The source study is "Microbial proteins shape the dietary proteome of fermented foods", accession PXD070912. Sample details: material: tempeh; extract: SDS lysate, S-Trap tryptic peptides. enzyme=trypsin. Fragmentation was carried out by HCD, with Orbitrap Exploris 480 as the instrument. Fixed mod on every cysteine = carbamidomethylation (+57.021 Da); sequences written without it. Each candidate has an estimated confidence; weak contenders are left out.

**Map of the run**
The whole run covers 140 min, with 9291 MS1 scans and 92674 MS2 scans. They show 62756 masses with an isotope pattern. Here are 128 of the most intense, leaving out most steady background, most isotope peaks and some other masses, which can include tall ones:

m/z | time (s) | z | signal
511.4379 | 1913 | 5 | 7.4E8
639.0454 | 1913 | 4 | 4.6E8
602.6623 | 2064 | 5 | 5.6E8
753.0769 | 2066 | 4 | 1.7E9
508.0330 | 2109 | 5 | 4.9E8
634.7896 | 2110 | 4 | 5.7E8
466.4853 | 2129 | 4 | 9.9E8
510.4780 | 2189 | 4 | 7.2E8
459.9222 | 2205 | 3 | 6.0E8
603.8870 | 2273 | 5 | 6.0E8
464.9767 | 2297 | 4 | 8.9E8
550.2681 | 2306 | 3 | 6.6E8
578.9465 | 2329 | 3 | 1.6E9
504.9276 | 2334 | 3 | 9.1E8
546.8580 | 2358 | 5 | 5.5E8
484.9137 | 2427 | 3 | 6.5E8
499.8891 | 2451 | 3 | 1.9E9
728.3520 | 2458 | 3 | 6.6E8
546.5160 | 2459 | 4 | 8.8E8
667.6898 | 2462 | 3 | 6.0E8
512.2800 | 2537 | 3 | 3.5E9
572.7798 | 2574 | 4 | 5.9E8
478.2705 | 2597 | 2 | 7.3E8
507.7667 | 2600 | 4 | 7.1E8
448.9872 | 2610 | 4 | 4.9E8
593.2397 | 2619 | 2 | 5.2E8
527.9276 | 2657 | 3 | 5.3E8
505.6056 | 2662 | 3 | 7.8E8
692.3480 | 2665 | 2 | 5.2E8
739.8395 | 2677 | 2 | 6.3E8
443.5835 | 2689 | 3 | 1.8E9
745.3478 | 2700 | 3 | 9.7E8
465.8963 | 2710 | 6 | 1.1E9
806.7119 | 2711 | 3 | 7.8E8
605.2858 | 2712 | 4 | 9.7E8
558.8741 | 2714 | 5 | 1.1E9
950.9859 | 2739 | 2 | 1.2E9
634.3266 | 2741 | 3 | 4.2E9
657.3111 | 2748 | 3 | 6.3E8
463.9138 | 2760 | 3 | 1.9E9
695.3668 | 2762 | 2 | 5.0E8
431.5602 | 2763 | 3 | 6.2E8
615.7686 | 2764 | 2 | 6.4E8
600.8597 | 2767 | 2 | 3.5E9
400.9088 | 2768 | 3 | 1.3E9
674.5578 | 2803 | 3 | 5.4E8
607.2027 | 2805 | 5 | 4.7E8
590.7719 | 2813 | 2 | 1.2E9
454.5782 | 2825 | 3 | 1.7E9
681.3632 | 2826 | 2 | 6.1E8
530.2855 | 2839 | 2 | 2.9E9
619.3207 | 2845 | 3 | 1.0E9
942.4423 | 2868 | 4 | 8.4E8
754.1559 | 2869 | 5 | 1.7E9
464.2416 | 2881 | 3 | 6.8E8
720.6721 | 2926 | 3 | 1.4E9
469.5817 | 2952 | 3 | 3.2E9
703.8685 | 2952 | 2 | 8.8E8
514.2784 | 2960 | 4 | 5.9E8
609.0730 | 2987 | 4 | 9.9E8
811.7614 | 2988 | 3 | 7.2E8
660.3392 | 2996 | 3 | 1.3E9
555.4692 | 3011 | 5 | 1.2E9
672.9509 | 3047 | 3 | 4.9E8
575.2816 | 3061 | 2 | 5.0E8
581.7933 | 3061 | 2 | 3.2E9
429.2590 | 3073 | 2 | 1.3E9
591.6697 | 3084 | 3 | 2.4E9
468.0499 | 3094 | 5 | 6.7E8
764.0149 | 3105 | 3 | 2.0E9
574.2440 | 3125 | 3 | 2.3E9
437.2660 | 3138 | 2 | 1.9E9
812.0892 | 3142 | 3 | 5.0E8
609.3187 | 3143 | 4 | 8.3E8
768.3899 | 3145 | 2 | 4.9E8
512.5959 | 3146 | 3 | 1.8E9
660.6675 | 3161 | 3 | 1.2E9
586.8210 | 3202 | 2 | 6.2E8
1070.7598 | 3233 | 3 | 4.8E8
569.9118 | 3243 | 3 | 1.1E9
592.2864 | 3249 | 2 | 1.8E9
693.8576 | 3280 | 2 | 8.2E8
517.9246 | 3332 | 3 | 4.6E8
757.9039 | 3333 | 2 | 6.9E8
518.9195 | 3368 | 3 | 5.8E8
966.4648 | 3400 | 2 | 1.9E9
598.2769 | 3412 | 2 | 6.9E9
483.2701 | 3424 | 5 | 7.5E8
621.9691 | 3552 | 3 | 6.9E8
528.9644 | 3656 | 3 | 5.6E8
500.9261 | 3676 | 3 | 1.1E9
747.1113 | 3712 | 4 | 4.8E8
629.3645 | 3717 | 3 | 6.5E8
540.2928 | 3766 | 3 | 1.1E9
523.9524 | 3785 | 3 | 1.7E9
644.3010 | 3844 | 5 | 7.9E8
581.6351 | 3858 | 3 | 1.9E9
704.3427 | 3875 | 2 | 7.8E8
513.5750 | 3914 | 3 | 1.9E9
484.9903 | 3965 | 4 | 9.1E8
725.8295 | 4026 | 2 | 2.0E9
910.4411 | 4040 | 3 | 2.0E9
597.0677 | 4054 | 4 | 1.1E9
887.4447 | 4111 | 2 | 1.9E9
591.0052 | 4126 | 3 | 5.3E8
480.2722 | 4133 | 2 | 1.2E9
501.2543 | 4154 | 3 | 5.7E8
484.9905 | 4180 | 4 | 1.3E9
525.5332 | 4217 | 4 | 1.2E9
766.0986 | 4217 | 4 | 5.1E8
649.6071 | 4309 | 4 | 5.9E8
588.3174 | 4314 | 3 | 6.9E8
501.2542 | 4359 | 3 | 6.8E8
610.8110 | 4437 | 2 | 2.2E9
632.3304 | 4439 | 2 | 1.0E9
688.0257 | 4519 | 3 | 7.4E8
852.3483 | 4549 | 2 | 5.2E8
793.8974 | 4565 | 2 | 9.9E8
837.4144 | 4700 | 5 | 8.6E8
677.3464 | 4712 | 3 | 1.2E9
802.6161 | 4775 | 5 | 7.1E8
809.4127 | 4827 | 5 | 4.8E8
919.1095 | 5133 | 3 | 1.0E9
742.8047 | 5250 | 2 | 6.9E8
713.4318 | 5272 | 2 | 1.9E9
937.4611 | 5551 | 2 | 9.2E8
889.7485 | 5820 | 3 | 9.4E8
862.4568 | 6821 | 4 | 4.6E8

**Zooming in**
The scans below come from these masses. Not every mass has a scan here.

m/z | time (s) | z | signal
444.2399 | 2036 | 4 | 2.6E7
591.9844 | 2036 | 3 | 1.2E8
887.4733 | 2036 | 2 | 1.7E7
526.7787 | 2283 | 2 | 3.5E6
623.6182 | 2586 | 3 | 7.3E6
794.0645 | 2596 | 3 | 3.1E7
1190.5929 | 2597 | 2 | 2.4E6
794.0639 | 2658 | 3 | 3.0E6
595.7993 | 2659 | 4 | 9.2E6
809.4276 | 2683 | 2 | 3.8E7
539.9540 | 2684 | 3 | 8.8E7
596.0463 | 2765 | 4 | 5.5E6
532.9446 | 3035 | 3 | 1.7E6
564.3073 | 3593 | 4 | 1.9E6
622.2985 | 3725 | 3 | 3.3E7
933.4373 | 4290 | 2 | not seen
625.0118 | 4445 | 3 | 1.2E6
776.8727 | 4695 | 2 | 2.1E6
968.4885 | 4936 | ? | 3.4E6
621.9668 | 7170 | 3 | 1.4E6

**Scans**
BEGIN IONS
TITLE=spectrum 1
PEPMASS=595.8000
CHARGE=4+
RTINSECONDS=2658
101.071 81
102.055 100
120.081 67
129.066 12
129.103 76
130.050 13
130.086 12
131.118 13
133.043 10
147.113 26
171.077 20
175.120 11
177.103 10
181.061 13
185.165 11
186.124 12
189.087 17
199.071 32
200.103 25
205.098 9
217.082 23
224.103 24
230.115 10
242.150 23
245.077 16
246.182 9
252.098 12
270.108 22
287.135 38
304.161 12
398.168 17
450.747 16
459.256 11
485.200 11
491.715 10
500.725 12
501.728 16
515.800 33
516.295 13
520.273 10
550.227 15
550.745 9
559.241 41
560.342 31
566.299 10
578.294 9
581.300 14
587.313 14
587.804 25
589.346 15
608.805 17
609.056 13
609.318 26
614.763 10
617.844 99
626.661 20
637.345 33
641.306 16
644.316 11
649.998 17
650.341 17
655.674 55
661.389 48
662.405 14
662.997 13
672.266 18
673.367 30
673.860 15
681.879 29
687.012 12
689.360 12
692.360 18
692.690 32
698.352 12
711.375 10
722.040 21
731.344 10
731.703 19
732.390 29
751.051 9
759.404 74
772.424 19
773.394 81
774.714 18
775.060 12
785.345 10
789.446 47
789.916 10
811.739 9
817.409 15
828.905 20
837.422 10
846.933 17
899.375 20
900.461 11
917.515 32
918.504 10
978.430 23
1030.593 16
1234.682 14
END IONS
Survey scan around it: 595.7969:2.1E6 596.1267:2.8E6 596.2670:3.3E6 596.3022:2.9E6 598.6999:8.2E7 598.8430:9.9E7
ID: ESAQSGKDNTQGFLQQTGEKVK
Match probability: 0.99
Interpreted peaks:
147.113  y1 +K
246.182  y2 +V
560.342  y5 +GEK
661.389  y6 +T
789.446  y7 +Q
917.515  y8 +Q
459.256  y8^2
1030.593  y9 +L
515.800  y9^2
1234.682  y11 +GF
617.844  y11^2
681.879  y12^2 +Q
846.933  y15^2 +DNT
626.661  y17^3 +GK
655.674  y18^3 +S
722.040  y20^3 +AQ
751.051  y21^3 +S
217.082  b2 +ES
129.103  y1-H2O
130.086  y1-NH3
772.424  y7-NH3
450.747  y8-NH3^2
673.367  y12-NH3^2
199.071  b2-H2O
270.108  b3-H2O
398.168  b4-H2O
485.200  b5-H2O
785.345  b8-H2O
500.725  b10-H2O^2
102.055  a1
189.087  a2
177.103  int(GF-CO)
186.124  int(GK)
200.103  int(AQ)
205.098  int(GF)
230.115  int(TQ)
242.150  int(LQ)
287.135  int(SAQ)
101.071  Imm-Q
120.081  Imm-F

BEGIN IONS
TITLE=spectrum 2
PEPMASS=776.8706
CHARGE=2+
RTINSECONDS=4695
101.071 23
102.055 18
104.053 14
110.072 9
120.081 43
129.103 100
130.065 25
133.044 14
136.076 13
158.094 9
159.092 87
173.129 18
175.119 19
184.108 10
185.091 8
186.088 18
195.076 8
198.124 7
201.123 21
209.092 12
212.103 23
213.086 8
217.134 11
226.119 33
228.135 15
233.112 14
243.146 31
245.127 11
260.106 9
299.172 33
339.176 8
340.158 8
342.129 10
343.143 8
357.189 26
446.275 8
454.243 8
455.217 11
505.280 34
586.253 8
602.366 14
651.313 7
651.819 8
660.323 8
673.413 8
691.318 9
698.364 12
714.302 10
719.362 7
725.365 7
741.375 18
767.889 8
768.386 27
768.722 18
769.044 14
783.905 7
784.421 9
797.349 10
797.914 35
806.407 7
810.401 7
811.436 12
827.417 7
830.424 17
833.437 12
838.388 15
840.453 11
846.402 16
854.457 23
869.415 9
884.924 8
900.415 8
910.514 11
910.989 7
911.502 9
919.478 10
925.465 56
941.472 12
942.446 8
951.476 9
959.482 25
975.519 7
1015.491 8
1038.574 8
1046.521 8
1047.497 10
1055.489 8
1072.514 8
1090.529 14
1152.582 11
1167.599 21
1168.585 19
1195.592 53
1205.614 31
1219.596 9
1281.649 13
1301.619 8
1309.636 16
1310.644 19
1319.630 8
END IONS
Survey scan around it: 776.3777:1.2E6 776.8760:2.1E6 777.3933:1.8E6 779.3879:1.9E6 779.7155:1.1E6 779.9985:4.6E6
ID: GTKFAPEDIMQTVD at M+1
Match probability: 0.70
Other possibilities: other, 0.30
Interpreted peaks:
233.112  y2 +VD
505.280  b5
846.402  b8 +PED
959.482  b9 +I
1090.529  b10 +M
1319.630  b12 +QT
660.323  b12^2
357.189  b7-H2O^2
941.472  b9-H2O
942.446  b9-NH3
1072.514  b10-H2O
1301.619  b12-H2O
651.313  b12-H2O^2
101.071  Imm-Q
102.055  Imm-E
104.053  Imm-M
120.081  Imm-F
651.819  b12-H2O^2 iso1

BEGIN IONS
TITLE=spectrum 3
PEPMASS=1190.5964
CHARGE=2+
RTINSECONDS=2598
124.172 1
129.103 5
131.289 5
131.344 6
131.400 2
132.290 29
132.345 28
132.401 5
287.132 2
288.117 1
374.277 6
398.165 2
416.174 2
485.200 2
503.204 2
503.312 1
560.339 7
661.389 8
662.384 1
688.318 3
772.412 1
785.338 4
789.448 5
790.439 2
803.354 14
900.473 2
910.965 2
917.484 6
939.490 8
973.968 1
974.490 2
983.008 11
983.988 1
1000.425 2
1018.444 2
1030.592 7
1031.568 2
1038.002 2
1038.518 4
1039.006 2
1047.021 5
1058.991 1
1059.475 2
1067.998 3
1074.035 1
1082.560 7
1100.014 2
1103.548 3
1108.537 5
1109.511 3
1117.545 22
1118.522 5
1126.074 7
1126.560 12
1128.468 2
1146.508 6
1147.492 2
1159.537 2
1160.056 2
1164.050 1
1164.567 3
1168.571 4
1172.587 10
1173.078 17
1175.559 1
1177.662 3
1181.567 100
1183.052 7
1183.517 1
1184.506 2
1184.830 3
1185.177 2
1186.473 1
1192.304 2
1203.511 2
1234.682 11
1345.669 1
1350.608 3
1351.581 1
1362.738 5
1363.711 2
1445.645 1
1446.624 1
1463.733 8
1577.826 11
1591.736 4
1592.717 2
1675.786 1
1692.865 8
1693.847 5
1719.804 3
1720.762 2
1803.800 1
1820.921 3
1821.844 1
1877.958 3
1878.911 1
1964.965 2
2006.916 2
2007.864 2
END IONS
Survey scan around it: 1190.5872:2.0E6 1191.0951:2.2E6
The same neutral mass as scan 1, in a different charge state. The peaks in common include that scan's y5, y6, y7, y9 and y11.
ID: ESAQSGKDNTQGFLQQTGEKVK
Match probability: 0.99
Interpreted peaks:
374.277  y3 +KVK
503.312  y4 +E
560.339  y5 +G
661.389  y6 +T
789.448  y7 +Q
1030.592  y9 +LQ
1177.662  y10 +F
1234.682  y11 +G
1362.738  y12 +Q
1577.826  y14 +NT
1692.865  y15 +D
1820.921  y16 +K
910.965  y16^2
1877.958  y17 +G
939.490  y17^2
1964.965  y18 +S
983.008  y18^2
1047.021  y19^2 +Q
1082.560  y20^2 +A
1126.074  y21^2 +S
288.117  b3 +ESA
416.174  b4 +Q
503.204  b5 +S
688.318  b7 +GK
803.354  b8 +D
1018.444  b10 +NT
1146.508  b11 +Q
1203.511  b12 +G
1350.608  b13 +F
1591.736  b15 +LQ
1719.804  b16 +Q
2006.916  b19 +TGE
1067.998  b20^2 +K
1117.545  b21^2 +V
129.103  y1-H2O
772.412  y7-NH3
900.473  y8-NH3
974.490  y18-NH3^2
1038.518  y19-NH3^2
1074.035  y20-NH3^2
398.165  b4-H2O
485.200  b5-H2O
785.338  b8-H2O
1000.425  b10-H2O
1445.645  b14-H2O
1446.624  b14-NH3
1803.800  b17-NH3
1058.991  b20-H2O^2
1059.475  b20-NH3^2
1108.537  b21-H2O^2
1181.567  parent-H2O^2

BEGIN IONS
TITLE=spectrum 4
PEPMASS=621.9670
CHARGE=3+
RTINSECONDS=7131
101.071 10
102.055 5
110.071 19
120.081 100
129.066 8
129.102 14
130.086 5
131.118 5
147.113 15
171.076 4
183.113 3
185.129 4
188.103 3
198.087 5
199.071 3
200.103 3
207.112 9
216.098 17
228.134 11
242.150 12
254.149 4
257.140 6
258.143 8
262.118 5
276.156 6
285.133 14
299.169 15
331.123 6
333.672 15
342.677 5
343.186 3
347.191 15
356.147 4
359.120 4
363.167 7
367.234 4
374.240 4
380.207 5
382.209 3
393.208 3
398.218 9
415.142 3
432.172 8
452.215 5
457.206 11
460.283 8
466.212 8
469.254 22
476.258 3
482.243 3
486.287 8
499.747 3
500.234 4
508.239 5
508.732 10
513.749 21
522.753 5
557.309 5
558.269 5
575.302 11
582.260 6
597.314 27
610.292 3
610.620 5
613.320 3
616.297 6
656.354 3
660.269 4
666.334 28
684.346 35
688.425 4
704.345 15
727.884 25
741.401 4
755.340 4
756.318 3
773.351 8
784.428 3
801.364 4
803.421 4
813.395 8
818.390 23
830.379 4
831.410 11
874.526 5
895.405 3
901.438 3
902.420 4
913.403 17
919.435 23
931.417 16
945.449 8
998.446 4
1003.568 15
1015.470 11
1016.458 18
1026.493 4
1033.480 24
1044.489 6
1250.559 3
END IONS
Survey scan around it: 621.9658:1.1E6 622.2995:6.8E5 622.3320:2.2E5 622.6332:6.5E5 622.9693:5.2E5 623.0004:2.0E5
ID: HFLAQSFNTNEDIAEK
Match probability: 0.99
Interpreted peaks:
147.113  y1 +K
276.156  y2 +E
347.191  y3 +A
575.302  y5 +DI
704.345  y6 +E
818.390  y7 +N
919.435  y8 +T
1033.480  y9 +N
285.133  b2 +HF
398.218  b3 +L
469.254  b4 +A
597.314  b5 +Q
684.346  b6 +S
342.677  b6^2
831.410  b7 +F
945.449  b8 +N
129.102  y1-H2O
130.086  y1-NH3
258.143  y2-H2O
558.269  y5-NH3
801.364  y7-NH3
1015.470  y9-H2O
1016.458  y9-NH3
508.239  y9-H2O^2
508.732  y9-NH3^2
582.260  y10-NH3^2
1250.559  y11-NH3
380.207  b3-H2O
666.334  b6-H2O
333.672  b6-H2O^2
813.395  b7-H2O
257.140  a2
656.354  a6
803.421  a7
616.297  parent-NH3^3
185.129  int(LA)
188.103  int(QS-CO)
198.087  int(QS-H2O)
200.103  int(AQ)
216.098  int(QS)
262.118  int(FN)
359.120  int(NED)
363.167  int(QSF)
101.071  Imm-Q
102.055  Imm-E
110.071  Imm-H
120.081  Imm-F

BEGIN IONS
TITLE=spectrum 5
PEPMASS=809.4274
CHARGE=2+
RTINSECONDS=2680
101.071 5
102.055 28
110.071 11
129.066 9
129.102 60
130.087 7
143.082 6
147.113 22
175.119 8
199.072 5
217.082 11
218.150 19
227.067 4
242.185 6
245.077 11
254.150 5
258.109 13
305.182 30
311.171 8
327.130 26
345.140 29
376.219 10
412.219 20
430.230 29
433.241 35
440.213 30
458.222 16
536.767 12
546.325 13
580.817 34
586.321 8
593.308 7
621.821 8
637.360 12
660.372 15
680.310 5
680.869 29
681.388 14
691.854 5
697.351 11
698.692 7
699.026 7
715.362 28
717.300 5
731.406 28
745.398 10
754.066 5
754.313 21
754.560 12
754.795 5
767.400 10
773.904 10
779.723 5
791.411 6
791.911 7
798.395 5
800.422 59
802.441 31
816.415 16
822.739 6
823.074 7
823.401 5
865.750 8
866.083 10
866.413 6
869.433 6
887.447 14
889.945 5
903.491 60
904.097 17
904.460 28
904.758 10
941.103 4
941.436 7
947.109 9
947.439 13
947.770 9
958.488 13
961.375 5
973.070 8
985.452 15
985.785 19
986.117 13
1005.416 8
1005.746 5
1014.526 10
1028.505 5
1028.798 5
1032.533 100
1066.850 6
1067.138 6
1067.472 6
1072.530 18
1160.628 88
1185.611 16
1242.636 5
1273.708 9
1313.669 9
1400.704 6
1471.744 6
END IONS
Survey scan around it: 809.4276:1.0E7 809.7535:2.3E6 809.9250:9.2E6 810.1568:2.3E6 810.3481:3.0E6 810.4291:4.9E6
ID: AGESIKETAANIGASAK
Match probability: 0.99
Interpreted peaks:
147.113  y1 +K
218.150  y2 +A
305.182  y3 +S
376.219  y4 +A
433.241  y5 +G
546.325  y6 +I
660.372  y7 +N
731.406  y8 +A
802.441  y9 +A
903.491  y10 +T
1032.533  y11 +E
1160.628  y12 +K
580.817  y12^2
1273.708  y13 +I
637.360  y13^2
680.869  y14^2 +S
745.398  y15^2 +E
773.904  y16^2 +G
129.066  b2 +AG
258.109  b3 +E
345.140  b4 +S
458.222  b5 +I
586.321  b6 +K
715.362  b7 +E
816.415  b8 +T
887.447  b9 +A
958.488  b10 +A
1072.530  b11 +N
536.767  b11^2
1185.611  b12 +I
593.308  b12^2
1242.636  b13 +G
621.821  b13^2
1313.669  b14 +A
1400.704  b15 +S
1471.744  b16 +A
129.102  y1-H2O
130.087  y1-NH3
1014.526  y11-H2O
327.130  b4-H2O
440.213  b5-H2O
697.351  b7-H2O
798.395  b8-H2O
869.433  b9-H2O
691.854  b15-H2O^2
101.071  a2
430.230  a5
800.422  parent-H2O^2
143.082  int(AA)
199.072  int(ES-H2O)
217.082  int(ES)
242.185  int(IK)
102.055  Imm-E

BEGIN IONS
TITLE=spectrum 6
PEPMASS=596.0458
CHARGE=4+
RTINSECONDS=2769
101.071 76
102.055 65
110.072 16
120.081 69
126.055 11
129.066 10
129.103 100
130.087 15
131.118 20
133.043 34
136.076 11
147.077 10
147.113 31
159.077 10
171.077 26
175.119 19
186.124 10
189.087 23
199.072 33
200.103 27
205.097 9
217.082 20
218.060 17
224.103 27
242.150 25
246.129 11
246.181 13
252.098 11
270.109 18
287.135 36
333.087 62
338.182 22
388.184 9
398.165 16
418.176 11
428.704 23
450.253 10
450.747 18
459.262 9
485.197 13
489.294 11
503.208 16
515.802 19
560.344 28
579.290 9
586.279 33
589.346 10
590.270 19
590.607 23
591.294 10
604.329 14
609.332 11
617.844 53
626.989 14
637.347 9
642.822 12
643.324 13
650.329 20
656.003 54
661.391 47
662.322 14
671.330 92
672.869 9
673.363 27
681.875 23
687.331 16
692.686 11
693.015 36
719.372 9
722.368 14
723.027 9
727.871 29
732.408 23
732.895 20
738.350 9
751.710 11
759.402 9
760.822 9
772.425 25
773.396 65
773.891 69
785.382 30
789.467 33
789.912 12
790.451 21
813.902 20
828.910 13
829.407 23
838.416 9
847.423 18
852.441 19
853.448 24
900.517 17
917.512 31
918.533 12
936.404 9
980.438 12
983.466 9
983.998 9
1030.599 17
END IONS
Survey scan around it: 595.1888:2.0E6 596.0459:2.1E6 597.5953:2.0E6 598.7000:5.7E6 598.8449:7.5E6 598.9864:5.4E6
Compared with scan 3, the neutral mass is about 0.98 Da heavier. Recurring here: scan 3's b5, y5, y6 and y9.
ID: ESAQSGKDN(deam)TQGFLQQTGEKVK
Match probability: 0.90
Other possibilities: ESAQSGKDNTQ(deam)GFLQQTGEKVK, 0.05
Interpreted peaks under the best match:
147.113  y1 +K
246.181  y2 +V
560.344  y5 +GEK
661.391  y6 +T
917.512  y8 +QQ
459.262  y8^2
1030.599  y9 +L
515.802  y9^2
617.844  y11^2 +GF
681.875  y12^2 +Q
732.408  y13^2 +T
789.912  y14^2 +N(deam)
847.423  y15^2 +D
626.989  y17^3 +GK
656.003  y18^3 +S
722.368  y20^3 +AQ
217.082  b2 +ES
503.208  b5 +AQS
129.103  y1-H2O
130.087  y1-NH3
772.425  y7-NH3
450.253  y8-H2O^2
450.747  y8-NH3^2
609.332  y11-NH3^2
672.869  y12-H2O^2
673.363  y12-NH3^2
838.416  y15-H2O^2
199.072  b2-H2O
270.109  b3-H2O
398.165  b4-H2O
485.197  b5-H2O
102.055  a1
189.087  a2
287.135  int(SAQ)
388.184  int(SGKD)
101.071  Imm-Q
120.081  Imm-F

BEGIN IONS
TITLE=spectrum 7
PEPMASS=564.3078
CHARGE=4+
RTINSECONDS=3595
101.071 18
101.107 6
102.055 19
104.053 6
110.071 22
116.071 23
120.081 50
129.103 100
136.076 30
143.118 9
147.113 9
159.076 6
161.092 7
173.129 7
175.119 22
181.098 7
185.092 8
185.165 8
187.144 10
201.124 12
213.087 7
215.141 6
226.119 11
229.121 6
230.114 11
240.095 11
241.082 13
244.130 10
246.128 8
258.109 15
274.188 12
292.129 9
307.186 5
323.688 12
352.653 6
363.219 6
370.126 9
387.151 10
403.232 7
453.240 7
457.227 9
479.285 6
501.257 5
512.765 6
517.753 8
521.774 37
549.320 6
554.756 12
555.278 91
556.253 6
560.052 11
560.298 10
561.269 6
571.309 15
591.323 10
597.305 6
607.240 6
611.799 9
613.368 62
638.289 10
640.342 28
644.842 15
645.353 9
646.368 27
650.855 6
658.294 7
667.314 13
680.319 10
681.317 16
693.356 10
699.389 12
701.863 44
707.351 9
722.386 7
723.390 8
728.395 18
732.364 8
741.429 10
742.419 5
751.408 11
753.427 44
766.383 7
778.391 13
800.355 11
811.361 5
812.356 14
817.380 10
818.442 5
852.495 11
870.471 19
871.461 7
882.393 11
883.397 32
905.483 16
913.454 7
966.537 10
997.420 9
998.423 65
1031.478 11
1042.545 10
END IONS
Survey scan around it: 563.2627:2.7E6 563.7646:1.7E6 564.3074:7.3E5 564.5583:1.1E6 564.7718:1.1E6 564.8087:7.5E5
ID: ASIRPDIVNFVHSNISKNSR
Match probability: 0.99
Interpreted peaks:
175.119  y1 +R
591.323  y5
818.442  y7 +NI
905.483  y8 +S
453.240  y8^2
1042.545  y9 +H
521.774  y9^2
571.309  y10^2 +V
644.842  y11^2 +F
701.863  y12^2 +N
699.389  y18^3
728.395  y19^3 +S
159.076  b2 +AS
640.342  b6
753.427  b7 +I
852.495  b8 +V
966.537  b9 +N
512.765  y9-H2O^2
693.356  y12-NH3^2
560.052  parent-NH3^4
101.107  Imm-K
110.071  Imm-H
120.081  Imm-F
560.298  parent-NH3^4 iso1

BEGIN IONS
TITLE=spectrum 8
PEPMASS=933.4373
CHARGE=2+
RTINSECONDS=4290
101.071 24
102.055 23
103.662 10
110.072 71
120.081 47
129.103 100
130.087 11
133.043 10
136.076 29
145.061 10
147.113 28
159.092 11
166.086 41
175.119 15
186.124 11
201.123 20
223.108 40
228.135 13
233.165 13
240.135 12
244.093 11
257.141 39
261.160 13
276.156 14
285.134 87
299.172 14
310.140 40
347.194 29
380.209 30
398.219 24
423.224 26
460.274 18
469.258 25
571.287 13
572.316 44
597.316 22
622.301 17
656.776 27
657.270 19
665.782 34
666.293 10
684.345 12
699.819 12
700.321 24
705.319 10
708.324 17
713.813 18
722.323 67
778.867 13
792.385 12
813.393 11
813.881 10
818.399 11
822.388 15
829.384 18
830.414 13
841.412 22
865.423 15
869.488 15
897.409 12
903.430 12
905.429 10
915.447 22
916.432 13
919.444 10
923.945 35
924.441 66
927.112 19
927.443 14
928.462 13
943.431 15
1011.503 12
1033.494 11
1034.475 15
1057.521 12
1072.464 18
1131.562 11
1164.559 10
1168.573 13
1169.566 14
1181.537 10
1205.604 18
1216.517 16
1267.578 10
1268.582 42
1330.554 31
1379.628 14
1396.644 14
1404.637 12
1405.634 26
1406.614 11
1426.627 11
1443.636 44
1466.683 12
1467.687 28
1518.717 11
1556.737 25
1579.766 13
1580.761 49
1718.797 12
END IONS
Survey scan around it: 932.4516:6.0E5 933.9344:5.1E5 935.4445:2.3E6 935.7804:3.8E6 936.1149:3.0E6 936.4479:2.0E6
ID: HFLAQSFN(deam)TNEDIAEK at M+1
Match probability: 0.90
Interpreted peaks:
147.113  y1 +K
276.156  y2 +E
347.194  y3 +A
460.274  y4 +I
818.399  y7 +NED
919.444  y8 +T
1034.475  y9 +N(deam)
1181.537  y10 +F
1268.582  y11 +S
1396.644  y12 +Q
1467.687  y13 +A
1580.761  y14 +L
285.134  b2 +HF
398.219  b3 +L
469.258  b4 +A
597.316  b5 +Q
684.345  b6 +S
1718.797  b15
129.103  y1-H2O
130.087  y1-NH3
380.209  b3-H2O
813.393  b7-H2O
257.141  a2
923.945  parent-H2O^2
924.441  parent-NH3^2
101.071  Imm-Q
102.055  Imm-E
110.072  Imm-H
120.081  Imm-F

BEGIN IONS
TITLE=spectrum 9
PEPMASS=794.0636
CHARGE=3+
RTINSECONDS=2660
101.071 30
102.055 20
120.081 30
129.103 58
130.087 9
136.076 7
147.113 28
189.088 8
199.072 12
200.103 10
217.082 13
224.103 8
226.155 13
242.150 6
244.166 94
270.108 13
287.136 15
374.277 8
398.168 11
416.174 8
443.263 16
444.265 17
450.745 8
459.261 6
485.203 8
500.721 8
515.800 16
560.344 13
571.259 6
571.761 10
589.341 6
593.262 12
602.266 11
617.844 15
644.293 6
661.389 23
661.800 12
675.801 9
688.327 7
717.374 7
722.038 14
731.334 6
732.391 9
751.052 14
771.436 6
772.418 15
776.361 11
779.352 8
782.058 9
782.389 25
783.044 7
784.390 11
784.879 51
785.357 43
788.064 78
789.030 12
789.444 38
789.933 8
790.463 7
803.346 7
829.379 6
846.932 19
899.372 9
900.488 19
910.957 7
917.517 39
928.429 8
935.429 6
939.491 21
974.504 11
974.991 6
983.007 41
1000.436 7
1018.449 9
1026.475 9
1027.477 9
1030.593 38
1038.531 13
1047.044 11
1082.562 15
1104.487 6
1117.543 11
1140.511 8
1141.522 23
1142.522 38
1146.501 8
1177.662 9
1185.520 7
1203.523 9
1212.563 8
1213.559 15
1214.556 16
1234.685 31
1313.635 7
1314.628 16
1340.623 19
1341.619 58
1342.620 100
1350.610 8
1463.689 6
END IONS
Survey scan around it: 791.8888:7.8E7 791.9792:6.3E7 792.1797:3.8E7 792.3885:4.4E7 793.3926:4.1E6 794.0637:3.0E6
Same neutral mass as scan 1, at another charge and at about the same time. The peaks in common include scan 1's y8^2, y9, y9^2, y11, y11^2, y15^2, y20^3 and y21^3.
ID: ESAQSGKDNTQGFLQQTGEKVK
Match probability: 0.99
Interpreted peaks:
147.113  y1 +K
374.277  y3 +KV
560.344  y5 +GE
661.389  y6 +T
789.444  y7 +Q
917.517  y8 +Q
459.261  y8^2
1030.593  y9 +L
515.800  y9^2
1177.662  y10 +F
589.341  y10^2
1234.685  y11 +G
617.844  y11^2
732.391  y13^2 +TQ
846.932  y15^2 +DN
939.491  y17^2 +GK
983.007  y18^2 +S
1047.044  y19^2 +Q
1082.562  y20^2 +A
722.038  y20^3
751.052  y21^3 +S
217.082  b2 +ES
416.174  b4 +AQ
688.327  b7 +SGK
803.346  b8 +D
1018.449  b10 +NT
1146.501  b11 +Q
1203.523  b12 +G
602.266  b12^2
1350.610  b13 +F
675.801  b13^2
1463.689  b14 +L
1117.543  b21^2
129.103  y1-H2O
130.087  y1-NH3
771.436  y7-H2O
772.418  y7-NH3
900.488  y8-NH3
450.745  y8-NH3^2
974.504  y18-NH3^2
1038.531  y19-NH3^2
199.072  b2-H2O
270.108  b3-H2O
398.168  b4-H2O
485.203  b5-H2O
785.357  b8-H2O
1000.436  b10-H2O
500.721  b10-H2O^2
1185.520  b12-H2O
593.262  b12-H2O^2
102.055  a1
189.088  a2
788.064  parent-H2O^3
200.103  int(AQ)
242.150  int(LQ)
287.136  int(SAQ)
101.071  Imm-Q
120.081  Imm-F

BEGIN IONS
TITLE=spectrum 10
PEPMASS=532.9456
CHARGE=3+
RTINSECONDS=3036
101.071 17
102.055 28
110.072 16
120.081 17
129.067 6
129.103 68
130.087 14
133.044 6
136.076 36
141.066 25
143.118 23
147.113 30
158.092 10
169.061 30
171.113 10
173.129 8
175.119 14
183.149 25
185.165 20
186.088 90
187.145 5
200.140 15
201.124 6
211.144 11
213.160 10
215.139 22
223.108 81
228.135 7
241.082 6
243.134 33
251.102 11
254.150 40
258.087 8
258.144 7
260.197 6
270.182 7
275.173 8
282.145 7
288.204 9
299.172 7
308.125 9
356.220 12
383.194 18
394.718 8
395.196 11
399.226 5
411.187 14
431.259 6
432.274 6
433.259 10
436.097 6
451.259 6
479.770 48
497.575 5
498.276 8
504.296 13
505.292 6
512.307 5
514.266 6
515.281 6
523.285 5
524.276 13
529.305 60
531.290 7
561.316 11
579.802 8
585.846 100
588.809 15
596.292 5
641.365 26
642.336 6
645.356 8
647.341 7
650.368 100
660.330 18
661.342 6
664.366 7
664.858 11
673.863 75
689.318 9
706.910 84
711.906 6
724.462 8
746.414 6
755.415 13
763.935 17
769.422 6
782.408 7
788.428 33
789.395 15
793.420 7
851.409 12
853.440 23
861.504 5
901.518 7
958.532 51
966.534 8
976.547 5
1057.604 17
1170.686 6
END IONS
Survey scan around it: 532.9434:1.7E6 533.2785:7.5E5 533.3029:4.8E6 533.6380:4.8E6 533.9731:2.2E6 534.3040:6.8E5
ID: SYGLEADHTVHLVR
Match probability: 0.90
Interpreted peaks:
175.119  y1 +R
861.504  y7
431.259  y7^2
976.547  y8 +D
588.809  y10^2 +EA
645.356  y11^2 +L
673.863  y12^2 +G
251.102  b2 +SY
308.125  b3 +G
158.092  y1-NH3
958.532  y8-H2O
479.770  y8-H2O^2
515.281  y9-H2O^2
579.802  y10-H2O^2
664.858  y12-H2O^2
223.108  a2
102.055  Imm-E
110.072  Imm-H
136.076  Imm-Y

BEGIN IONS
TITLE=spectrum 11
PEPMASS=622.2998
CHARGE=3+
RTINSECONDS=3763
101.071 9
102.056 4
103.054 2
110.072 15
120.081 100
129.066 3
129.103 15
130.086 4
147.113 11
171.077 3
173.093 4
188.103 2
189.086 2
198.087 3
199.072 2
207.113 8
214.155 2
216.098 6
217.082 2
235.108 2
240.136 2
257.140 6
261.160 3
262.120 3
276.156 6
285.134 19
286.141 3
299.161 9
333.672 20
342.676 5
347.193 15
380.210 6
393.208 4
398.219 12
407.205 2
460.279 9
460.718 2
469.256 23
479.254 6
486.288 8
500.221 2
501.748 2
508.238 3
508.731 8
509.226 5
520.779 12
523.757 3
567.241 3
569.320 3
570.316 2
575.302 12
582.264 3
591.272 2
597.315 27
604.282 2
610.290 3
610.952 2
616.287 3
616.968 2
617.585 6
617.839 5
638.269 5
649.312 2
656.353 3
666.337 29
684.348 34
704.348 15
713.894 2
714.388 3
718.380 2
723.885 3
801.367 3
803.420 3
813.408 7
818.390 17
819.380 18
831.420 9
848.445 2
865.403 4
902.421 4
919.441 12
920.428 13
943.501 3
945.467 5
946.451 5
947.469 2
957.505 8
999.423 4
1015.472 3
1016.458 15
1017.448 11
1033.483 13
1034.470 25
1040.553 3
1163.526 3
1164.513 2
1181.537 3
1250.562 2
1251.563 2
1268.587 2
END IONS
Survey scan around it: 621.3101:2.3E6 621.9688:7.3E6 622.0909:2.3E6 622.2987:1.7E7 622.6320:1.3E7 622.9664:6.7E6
Against scan 4, this peptide measures about 1.00 Da heavier. Recurring here: scan 4's b6^2, b7, b8, y1, y2, y3, y5 and y6. Moved by the same mass: scan 4's y7 to 819.380, y8 to 920.428, y9 to 1034.470.
ID: HFLAQSFNTN(deam)EDIAEK
Match probability: 0.55
Other possibilities: HFLAQSFNTNEDIAEK at M+1, 0.35; HFLAQSFN(deam)TNEDIAEK, 0.10
Interpreted peaks under the best match:
147.113  y1 +K
276.156  y2 +E
347.193  y3 +A
460.279  y4 +I
575.302  y5 +D
704.348  y6 +E
819.380  y7 +N(deam)
920.428  y8 +T
460.718  y8^2
1034.470  y9 +N
1181.537  y10 +F
591.272  y10^2
285.134  b2 +HF
398.219  b3 +L
469.256  b4 +A
597.315  b5 +Q
299.161  b5^2
684.348  b6 +S
342.676  b6^2
831.420  b7 +F
945.467  b8 +N
523.757  b9^2 +T
129.103  y1-H2O
130.086  y1-NH3
801.367  y7-H2O
902.421  y8-H2O
1016.458  y9-H2O
1017.448  y9-NH3
508.731  y9-H2O^2
509.226  y9-NH3^2
1163.526  y10-H2O
1164.513  y10-NH3
582.264  y10-H2O^2
1250.562  y11-H2O
380.210  b3-H2O
666.337  b6-H2O
333.672  b6-H2O^2
813.408  b7-H2O
407.205  b7-H2O^2
257.140  a2
569.320  a5
656.353  a6
803.420  a7
616.287  parent-H2O^3
188.103  int(QS-CO)
189.086  int(TN(deam)-CO)
198.087  int(QS-H2O)
199.072  int(TN(deam)-H2O)
207.113  int(SF-CO)
216.098  int(QS)
217.082  int(TN(deam))
235.108  int(SF)
261.160  int(FL)
262.120  int(FN)
101.071  Imm-Q
102.056  Imm-E
110.072  Imm-H
120.081  Imm-F
1251.563  y11-H2O iso1

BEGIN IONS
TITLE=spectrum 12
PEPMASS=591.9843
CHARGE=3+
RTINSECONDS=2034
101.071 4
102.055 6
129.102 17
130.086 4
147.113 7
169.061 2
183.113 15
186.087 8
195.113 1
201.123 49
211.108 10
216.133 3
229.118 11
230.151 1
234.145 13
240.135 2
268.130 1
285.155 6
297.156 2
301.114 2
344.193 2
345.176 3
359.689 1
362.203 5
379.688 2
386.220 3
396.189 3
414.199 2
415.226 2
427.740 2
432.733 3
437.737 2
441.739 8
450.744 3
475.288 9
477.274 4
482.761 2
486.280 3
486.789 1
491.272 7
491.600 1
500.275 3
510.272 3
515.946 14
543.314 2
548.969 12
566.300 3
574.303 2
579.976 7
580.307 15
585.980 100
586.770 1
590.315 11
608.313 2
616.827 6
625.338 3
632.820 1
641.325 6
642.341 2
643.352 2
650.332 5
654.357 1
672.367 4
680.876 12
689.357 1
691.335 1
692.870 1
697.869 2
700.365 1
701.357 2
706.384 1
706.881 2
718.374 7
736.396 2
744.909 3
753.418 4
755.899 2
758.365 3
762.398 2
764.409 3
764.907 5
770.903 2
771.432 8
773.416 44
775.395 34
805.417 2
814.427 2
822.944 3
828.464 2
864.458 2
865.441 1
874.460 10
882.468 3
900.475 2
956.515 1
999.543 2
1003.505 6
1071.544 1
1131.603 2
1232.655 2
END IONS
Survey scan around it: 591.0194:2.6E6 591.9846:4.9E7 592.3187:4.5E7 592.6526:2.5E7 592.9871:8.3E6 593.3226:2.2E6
ID: EVGQKTKEVGQDIQSK
Match probability: 0.99
Interpreted peaks:
147.113  y1 +K
234.145  y2 +S
362.203  y3 +Q
475.288  y4 +I
590.315  y5 +D
718.374  y6 +Q
359.689  y6^2
775.395  y7 +G
874.460  y8 +V
437.737  y8^2
1003.505  y9 +E
1131.603  y10 +K
566.300  y10^2
1232.655  y11 +T
616.827  y11^2
680.876  y12^2 +K
744.909  y13^2 +Q
773.416  y14^2 +G
515.946  y14^3
822.944  y15^2 +V
548.969  y15^3
229.118  b2 +EV
414.199  b4 +GQ
771.432  b7 +KTK
386.220  b7^2
900.475  b8 +E
450.744  b8^2
999.543  b9 +V
500.275  b9^2
650.332  b12^2 +GQD
706.881  b13^2 +I
770.903  b14^2 +Q
814.427  b15^2 +S
129.102  y1-H2O
130.086  y1-NH3
216.133  y2-H2O
344.193  y3-H2O
345.176  y3-NH3
700.365  y6-H2O
701.357  y6-NH3
758.365  y7-NH3
379.688  y7-NH3^2
608.313  y11-NH3^2
672.367  y12-NH3^2
736.396  y13-NH3^2
764.409  y14-H2O^2
764.907  y14-NH3^2
211.108  b2-H2O
268.130  b3-H2O
396.189  b4-H2O
625.338  b6-H2O
753.418  b7-H2O
882.468  b8-H2O
441.739  b8-H2O^2
491.272  b9-H2O^2
641.325  b12-H2O^2
697.869  b13-H2O^2
762.398  b14-NH3^2
805.417  b15-H2O^2
102.055  a1
201.123  a2
585.980  parent-H2O^3
186.087  int(GQ)
230.151  int(KT)
285.155  int(VGQ)
301.114  int(GQD)
101.071  Imm-Q

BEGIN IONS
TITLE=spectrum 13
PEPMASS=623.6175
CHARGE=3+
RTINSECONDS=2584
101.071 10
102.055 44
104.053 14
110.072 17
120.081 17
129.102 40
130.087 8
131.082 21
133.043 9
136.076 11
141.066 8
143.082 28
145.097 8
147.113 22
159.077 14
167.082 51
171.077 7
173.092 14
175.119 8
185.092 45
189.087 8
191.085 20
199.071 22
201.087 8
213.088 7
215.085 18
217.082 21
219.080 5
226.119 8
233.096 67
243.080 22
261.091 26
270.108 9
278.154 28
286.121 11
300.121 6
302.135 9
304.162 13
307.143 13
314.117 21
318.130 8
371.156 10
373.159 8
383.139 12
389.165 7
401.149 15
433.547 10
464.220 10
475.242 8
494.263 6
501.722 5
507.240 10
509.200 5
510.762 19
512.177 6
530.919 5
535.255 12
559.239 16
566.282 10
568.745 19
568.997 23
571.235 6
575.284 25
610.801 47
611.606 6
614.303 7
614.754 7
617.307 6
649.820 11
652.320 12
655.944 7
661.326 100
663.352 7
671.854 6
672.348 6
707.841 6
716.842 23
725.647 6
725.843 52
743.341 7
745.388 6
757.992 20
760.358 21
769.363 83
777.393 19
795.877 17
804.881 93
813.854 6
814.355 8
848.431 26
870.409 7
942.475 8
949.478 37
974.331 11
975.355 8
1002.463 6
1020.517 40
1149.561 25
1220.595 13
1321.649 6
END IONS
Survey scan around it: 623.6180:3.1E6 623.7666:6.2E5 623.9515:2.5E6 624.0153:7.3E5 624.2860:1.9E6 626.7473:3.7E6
ID: EMASETAEATANKAGEMK
Match probability: 0.99
Interpreted peaks:
147.113  y1 +K
278.154  y2 +M
464.220  y4 +GE
535.255  y5 +A
663.352  y6 +K
777.393  y7 +N
848.431  y8 +A
949.478  y9 +T
475.242  y9^2
1020.517  y10 +A
510.762  y10^2
1149.561  y11 +E
575.284  y11^2
1220.595  y12 +A
610.801  y12^2
1321.649  y13 +T
661.326  y13^2
725.843  y14^2 +E
769.363  y15^2 +S
804.881  y16^2 +A
870.409  y17^2 +M
261.091  b2 +EM
129.102  y1-H2O
130.087  y1-NH3
566.282  y11-H2O^2
652.320  y13-H2O^2
716.842  y14-H2O^2
795.877  y16-H2O^2
243.080  b2-H2O
314.117  b3-H2O
401.149  b4-H2O
102.055  a1
233.096  a2
131.082  int(AS-CO)
141.066  int(AS-H2O)
145.097  int(TA-CO)
159.077  int(AS)
173.092  int(TA)
189.087  int(SE-CO)
199.071  int(SE-H2O)
201.087  int(AE)
217.082  int(SE)
300.121  int(SET-H2O)
302.135  int(ETA)
318.130  int(SET)
389.165  int(ASET)
104.053  Imm-M

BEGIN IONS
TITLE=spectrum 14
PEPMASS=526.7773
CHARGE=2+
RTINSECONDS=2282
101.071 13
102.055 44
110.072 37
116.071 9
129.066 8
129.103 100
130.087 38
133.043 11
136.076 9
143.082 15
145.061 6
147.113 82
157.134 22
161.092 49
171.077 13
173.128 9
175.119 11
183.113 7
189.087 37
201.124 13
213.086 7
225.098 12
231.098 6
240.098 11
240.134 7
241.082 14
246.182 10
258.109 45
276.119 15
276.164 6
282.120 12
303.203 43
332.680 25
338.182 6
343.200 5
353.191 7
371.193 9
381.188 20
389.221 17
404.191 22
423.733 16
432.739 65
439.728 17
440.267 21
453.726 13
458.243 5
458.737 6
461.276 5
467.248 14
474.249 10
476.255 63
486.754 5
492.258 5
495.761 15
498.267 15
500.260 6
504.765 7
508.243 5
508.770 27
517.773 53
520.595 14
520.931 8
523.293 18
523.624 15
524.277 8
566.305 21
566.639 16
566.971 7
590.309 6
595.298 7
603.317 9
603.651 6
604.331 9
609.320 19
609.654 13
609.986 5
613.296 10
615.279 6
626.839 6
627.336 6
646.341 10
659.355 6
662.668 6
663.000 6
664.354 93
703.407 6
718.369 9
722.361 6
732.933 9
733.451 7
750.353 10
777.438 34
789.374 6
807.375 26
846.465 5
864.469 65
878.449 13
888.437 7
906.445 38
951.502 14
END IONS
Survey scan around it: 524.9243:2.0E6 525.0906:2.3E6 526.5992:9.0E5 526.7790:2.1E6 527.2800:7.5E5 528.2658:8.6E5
ID: TSSLHSHGVK
Match probability: 0.99
Interpreted peaks:
147.113  y1 +K
246.182  y2 +V
303.203  y3 +G
440.267  y4 +H
664.354  y6 +HS
332.680  y6^2
777.438  y7 +L
389.221  y7^2
864.469  y8 +S
432.739  y8^2
951.502  y9 +S
476.255  y9^2
189.087  b2 +TS
276.119  b3 +S
613.296  b6 +LHS
750.353  b7 +H
807.375  b8 +G
404.191  b8^2
906.445  b9 +V
453.726  b9^2
129.103  y1-H2O
130.087  y1-NH3
646.341  y6-H2O
846.465  y8-H2O
423.733  y8-H2O^2
467.248  y9-H2O^2
171.077  b2-H2O
258.109  b3-H2O
371.193  b4-H2O
888.437  b9-H2O
161.092  a2
722.361  a7
878.449  a9
517.773  parent-H2O^2
173.128  int(SL-CO)
183.113  int(SL-H2O)
201.124  int(SL)
225.098  int(HS)
282.120  int(SHG)
338.182  int(SLH)
381.188  int(SHGV)
110.072  Imm-H

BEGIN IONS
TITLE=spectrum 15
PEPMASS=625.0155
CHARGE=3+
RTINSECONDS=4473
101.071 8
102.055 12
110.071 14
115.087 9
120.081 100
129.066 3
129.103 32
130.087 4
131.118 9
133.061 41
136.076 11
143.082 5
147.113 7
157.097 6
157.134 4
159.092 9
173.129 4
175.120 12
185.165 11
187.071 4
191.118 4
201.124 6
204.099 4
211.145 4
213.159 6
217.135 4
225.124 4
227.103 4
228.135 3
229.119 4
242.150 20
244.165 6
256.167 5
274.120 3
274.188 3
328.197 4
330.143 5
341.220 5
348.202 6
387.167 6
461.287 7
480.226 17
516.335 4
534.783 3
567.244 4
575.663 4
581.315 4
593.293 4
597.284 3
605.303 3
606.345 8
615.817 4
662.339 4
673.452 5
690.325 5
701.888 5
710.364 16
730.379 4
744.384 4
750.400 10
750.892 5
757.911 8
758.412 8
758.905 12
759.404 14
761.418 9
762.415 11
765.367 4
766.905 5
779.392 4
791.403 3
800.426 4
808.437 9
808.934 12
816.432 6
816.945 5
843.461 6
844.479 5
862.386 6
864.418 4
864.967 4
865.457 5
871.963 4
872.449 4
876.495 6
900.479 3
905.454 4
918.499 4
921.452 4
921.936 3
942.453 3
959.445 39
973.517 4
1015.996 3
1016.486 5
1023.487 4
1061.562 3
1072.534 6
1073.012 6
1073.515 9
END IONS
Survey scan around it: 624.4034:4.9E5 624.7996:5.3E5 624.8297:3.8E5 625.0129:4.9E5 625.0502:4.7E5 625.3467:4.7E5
ID: IQVIPLHLPPGDTSTER
Match probability: 0.99
Interpreted peaks:
175.120  y1 +R
593.293  y5
862.386  y8 +PGD
959.445  y9 +P
480.226  y9^2
1072.534  y10 +L
605.303  y11^2 +H
710.364  y13^2 +PL
766.905  y14^2 +I
816.432  y15^2 +V
242.150  b2 +IQ
341.220  b3 +V
757.911  y14-H2O^2
871.963  y16-NH3^2
225.124  b2-NH3
348.202  int(PLH)
461.287  int(IPLH)
101.071  Imm-Q
102.055  Imm-E
110.071  Imm-H
758.412  y14-H2O^2 iso1

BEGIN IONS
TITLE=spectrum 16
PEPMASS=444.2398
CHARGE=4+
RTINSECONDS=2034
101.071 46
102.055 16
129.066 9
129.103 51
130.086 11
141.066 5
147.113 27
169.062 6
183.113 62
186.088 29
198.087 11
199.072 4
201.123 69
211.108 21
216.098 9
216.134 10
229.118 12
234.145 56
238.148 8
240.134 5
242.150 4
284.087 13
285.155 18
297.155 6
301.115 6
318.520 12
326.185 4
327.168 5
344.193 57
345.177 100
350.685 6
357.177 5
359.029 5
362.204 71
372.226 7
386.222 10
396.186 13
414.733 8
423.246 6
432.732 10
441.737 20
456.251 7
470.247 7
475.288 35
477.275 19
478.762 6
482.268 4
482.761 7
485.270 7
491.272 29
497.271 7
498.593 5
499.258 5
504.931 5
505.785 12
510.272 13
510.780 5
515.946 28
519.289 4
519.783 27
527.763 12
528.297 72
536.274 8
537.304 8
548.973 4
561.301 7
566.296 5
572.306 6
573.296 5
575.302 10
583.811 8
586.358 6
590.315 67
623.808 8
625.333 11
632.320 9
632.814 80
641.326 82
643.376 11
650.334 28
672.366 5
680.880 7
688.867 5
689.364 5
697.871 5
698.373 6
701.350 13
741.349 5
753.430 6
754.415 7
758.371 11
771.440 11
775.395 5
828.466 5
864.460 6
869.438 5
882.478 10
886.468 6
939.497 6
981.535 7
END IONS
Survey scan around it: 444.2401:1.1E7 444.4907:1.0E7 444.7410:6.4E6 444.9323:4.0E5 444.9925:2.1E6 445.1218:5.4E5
Same neutral mass as scan 12, at another charge and at about the same time. Recurring here: that scan's y2, y3, y4, y5, y7, y12^2, y14^3 and y15^3.
ID: EVGQKTKEVGQDIQSK
Match probability: 0.99
Interpreted peaks:
147.113  y1 +K
234.145  y2 +S
362.204  y3 +Q
475.288  y4 +I
238.148  y4^2
590.315  y5 +D
775.395  y7 +GQ
680.880  y12^2
515.946  y14^3 +GQ
548.973  y15^3 +V
229.118  b2 +EV
771.440  b7
386.222  b7^2
650.334  b12^2
129.103  y1-H2O
130.086  y1-NH3
216.134  y2-H2O
344.193  y3-H2O
345.177  y3-NH3
572.306  y5-H2O
701.350  y6-NH3
350.685  y6-H2O^2
758.371  y7-NH3
672.366  y12-NH3^2
211.108  b2-H2O
396.186  b4-H2O
625.333  b6-H2O
753.430  b7-H2O
754.415  b7-NH3
441.737  b8-H2O^2
981.535  b9-H2O
491.272  b9-H2O^2
519.783  b10-H2O^2
583.811  b11-H2O^2
641.326  b12-H2O^2
697.871  b13-H2O^2
102.055  a1
201.123  a2
186.088  int(GQ)
198.087  int(QS-H2O)
216.098  int(QS)
242.150  int(IQ)
285.155  int(VGQ)
301.115  int(GQD)
357.177  int(QDI)
101.071  Imm-Q
698.373  b13-H2O^2 iso1

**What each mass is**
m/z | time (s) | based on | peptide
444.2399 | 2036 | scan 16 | EVGQKTKEVGQDIQSK
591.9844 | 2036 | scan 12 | EVGQKTKEVGQDIQSK
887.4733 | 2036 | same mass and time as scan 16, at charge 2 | EVGQKTKEVGQDIQSK
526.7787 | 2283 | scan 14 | TSSLHSHGVK
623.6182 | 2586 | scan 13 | EMASETAEATANKAGEMK
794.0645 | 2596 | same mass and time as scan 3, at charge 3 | ESAQSGKDNTQGFLQQTGEKVK
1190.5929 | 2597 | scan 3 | ESAQSGKDNTQGFLQQTGEKVK
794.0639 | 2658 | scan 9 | ESAQSGKDNTQGFLQQTGEKVK
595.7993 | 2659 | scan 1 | ESAQSGKDNTQGFLQQTGEKVK
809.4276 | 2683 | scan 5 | AGESIKETAANIGASAK
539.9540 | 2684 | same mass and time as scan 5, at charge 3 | AGESIKETAANIGASAK
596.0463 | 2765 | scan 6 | ESAQSGKDN(deam)TQGFLQQTGEKVK (site uncertain)
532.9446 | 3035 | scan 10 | SYGLEADHTVHLVR
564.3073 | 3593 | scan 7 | ASIRPDIVNFVHSNISKNSR
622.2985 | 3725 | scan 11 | HFLAQSFNTN(deam)EDIAEK (modification uncertain)
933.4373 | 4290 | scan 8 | HFLAQSFN(deam)TNEDIAEK at M+1
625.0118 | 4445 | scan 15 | IQVIPLHLPPGDTSTER
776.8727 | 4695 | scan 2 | GTKFAPEDIMQTVD at M+1 (uncertain)
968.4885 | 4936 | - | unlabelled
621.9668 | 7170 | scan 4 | HFLAQSFNTNEDIAEK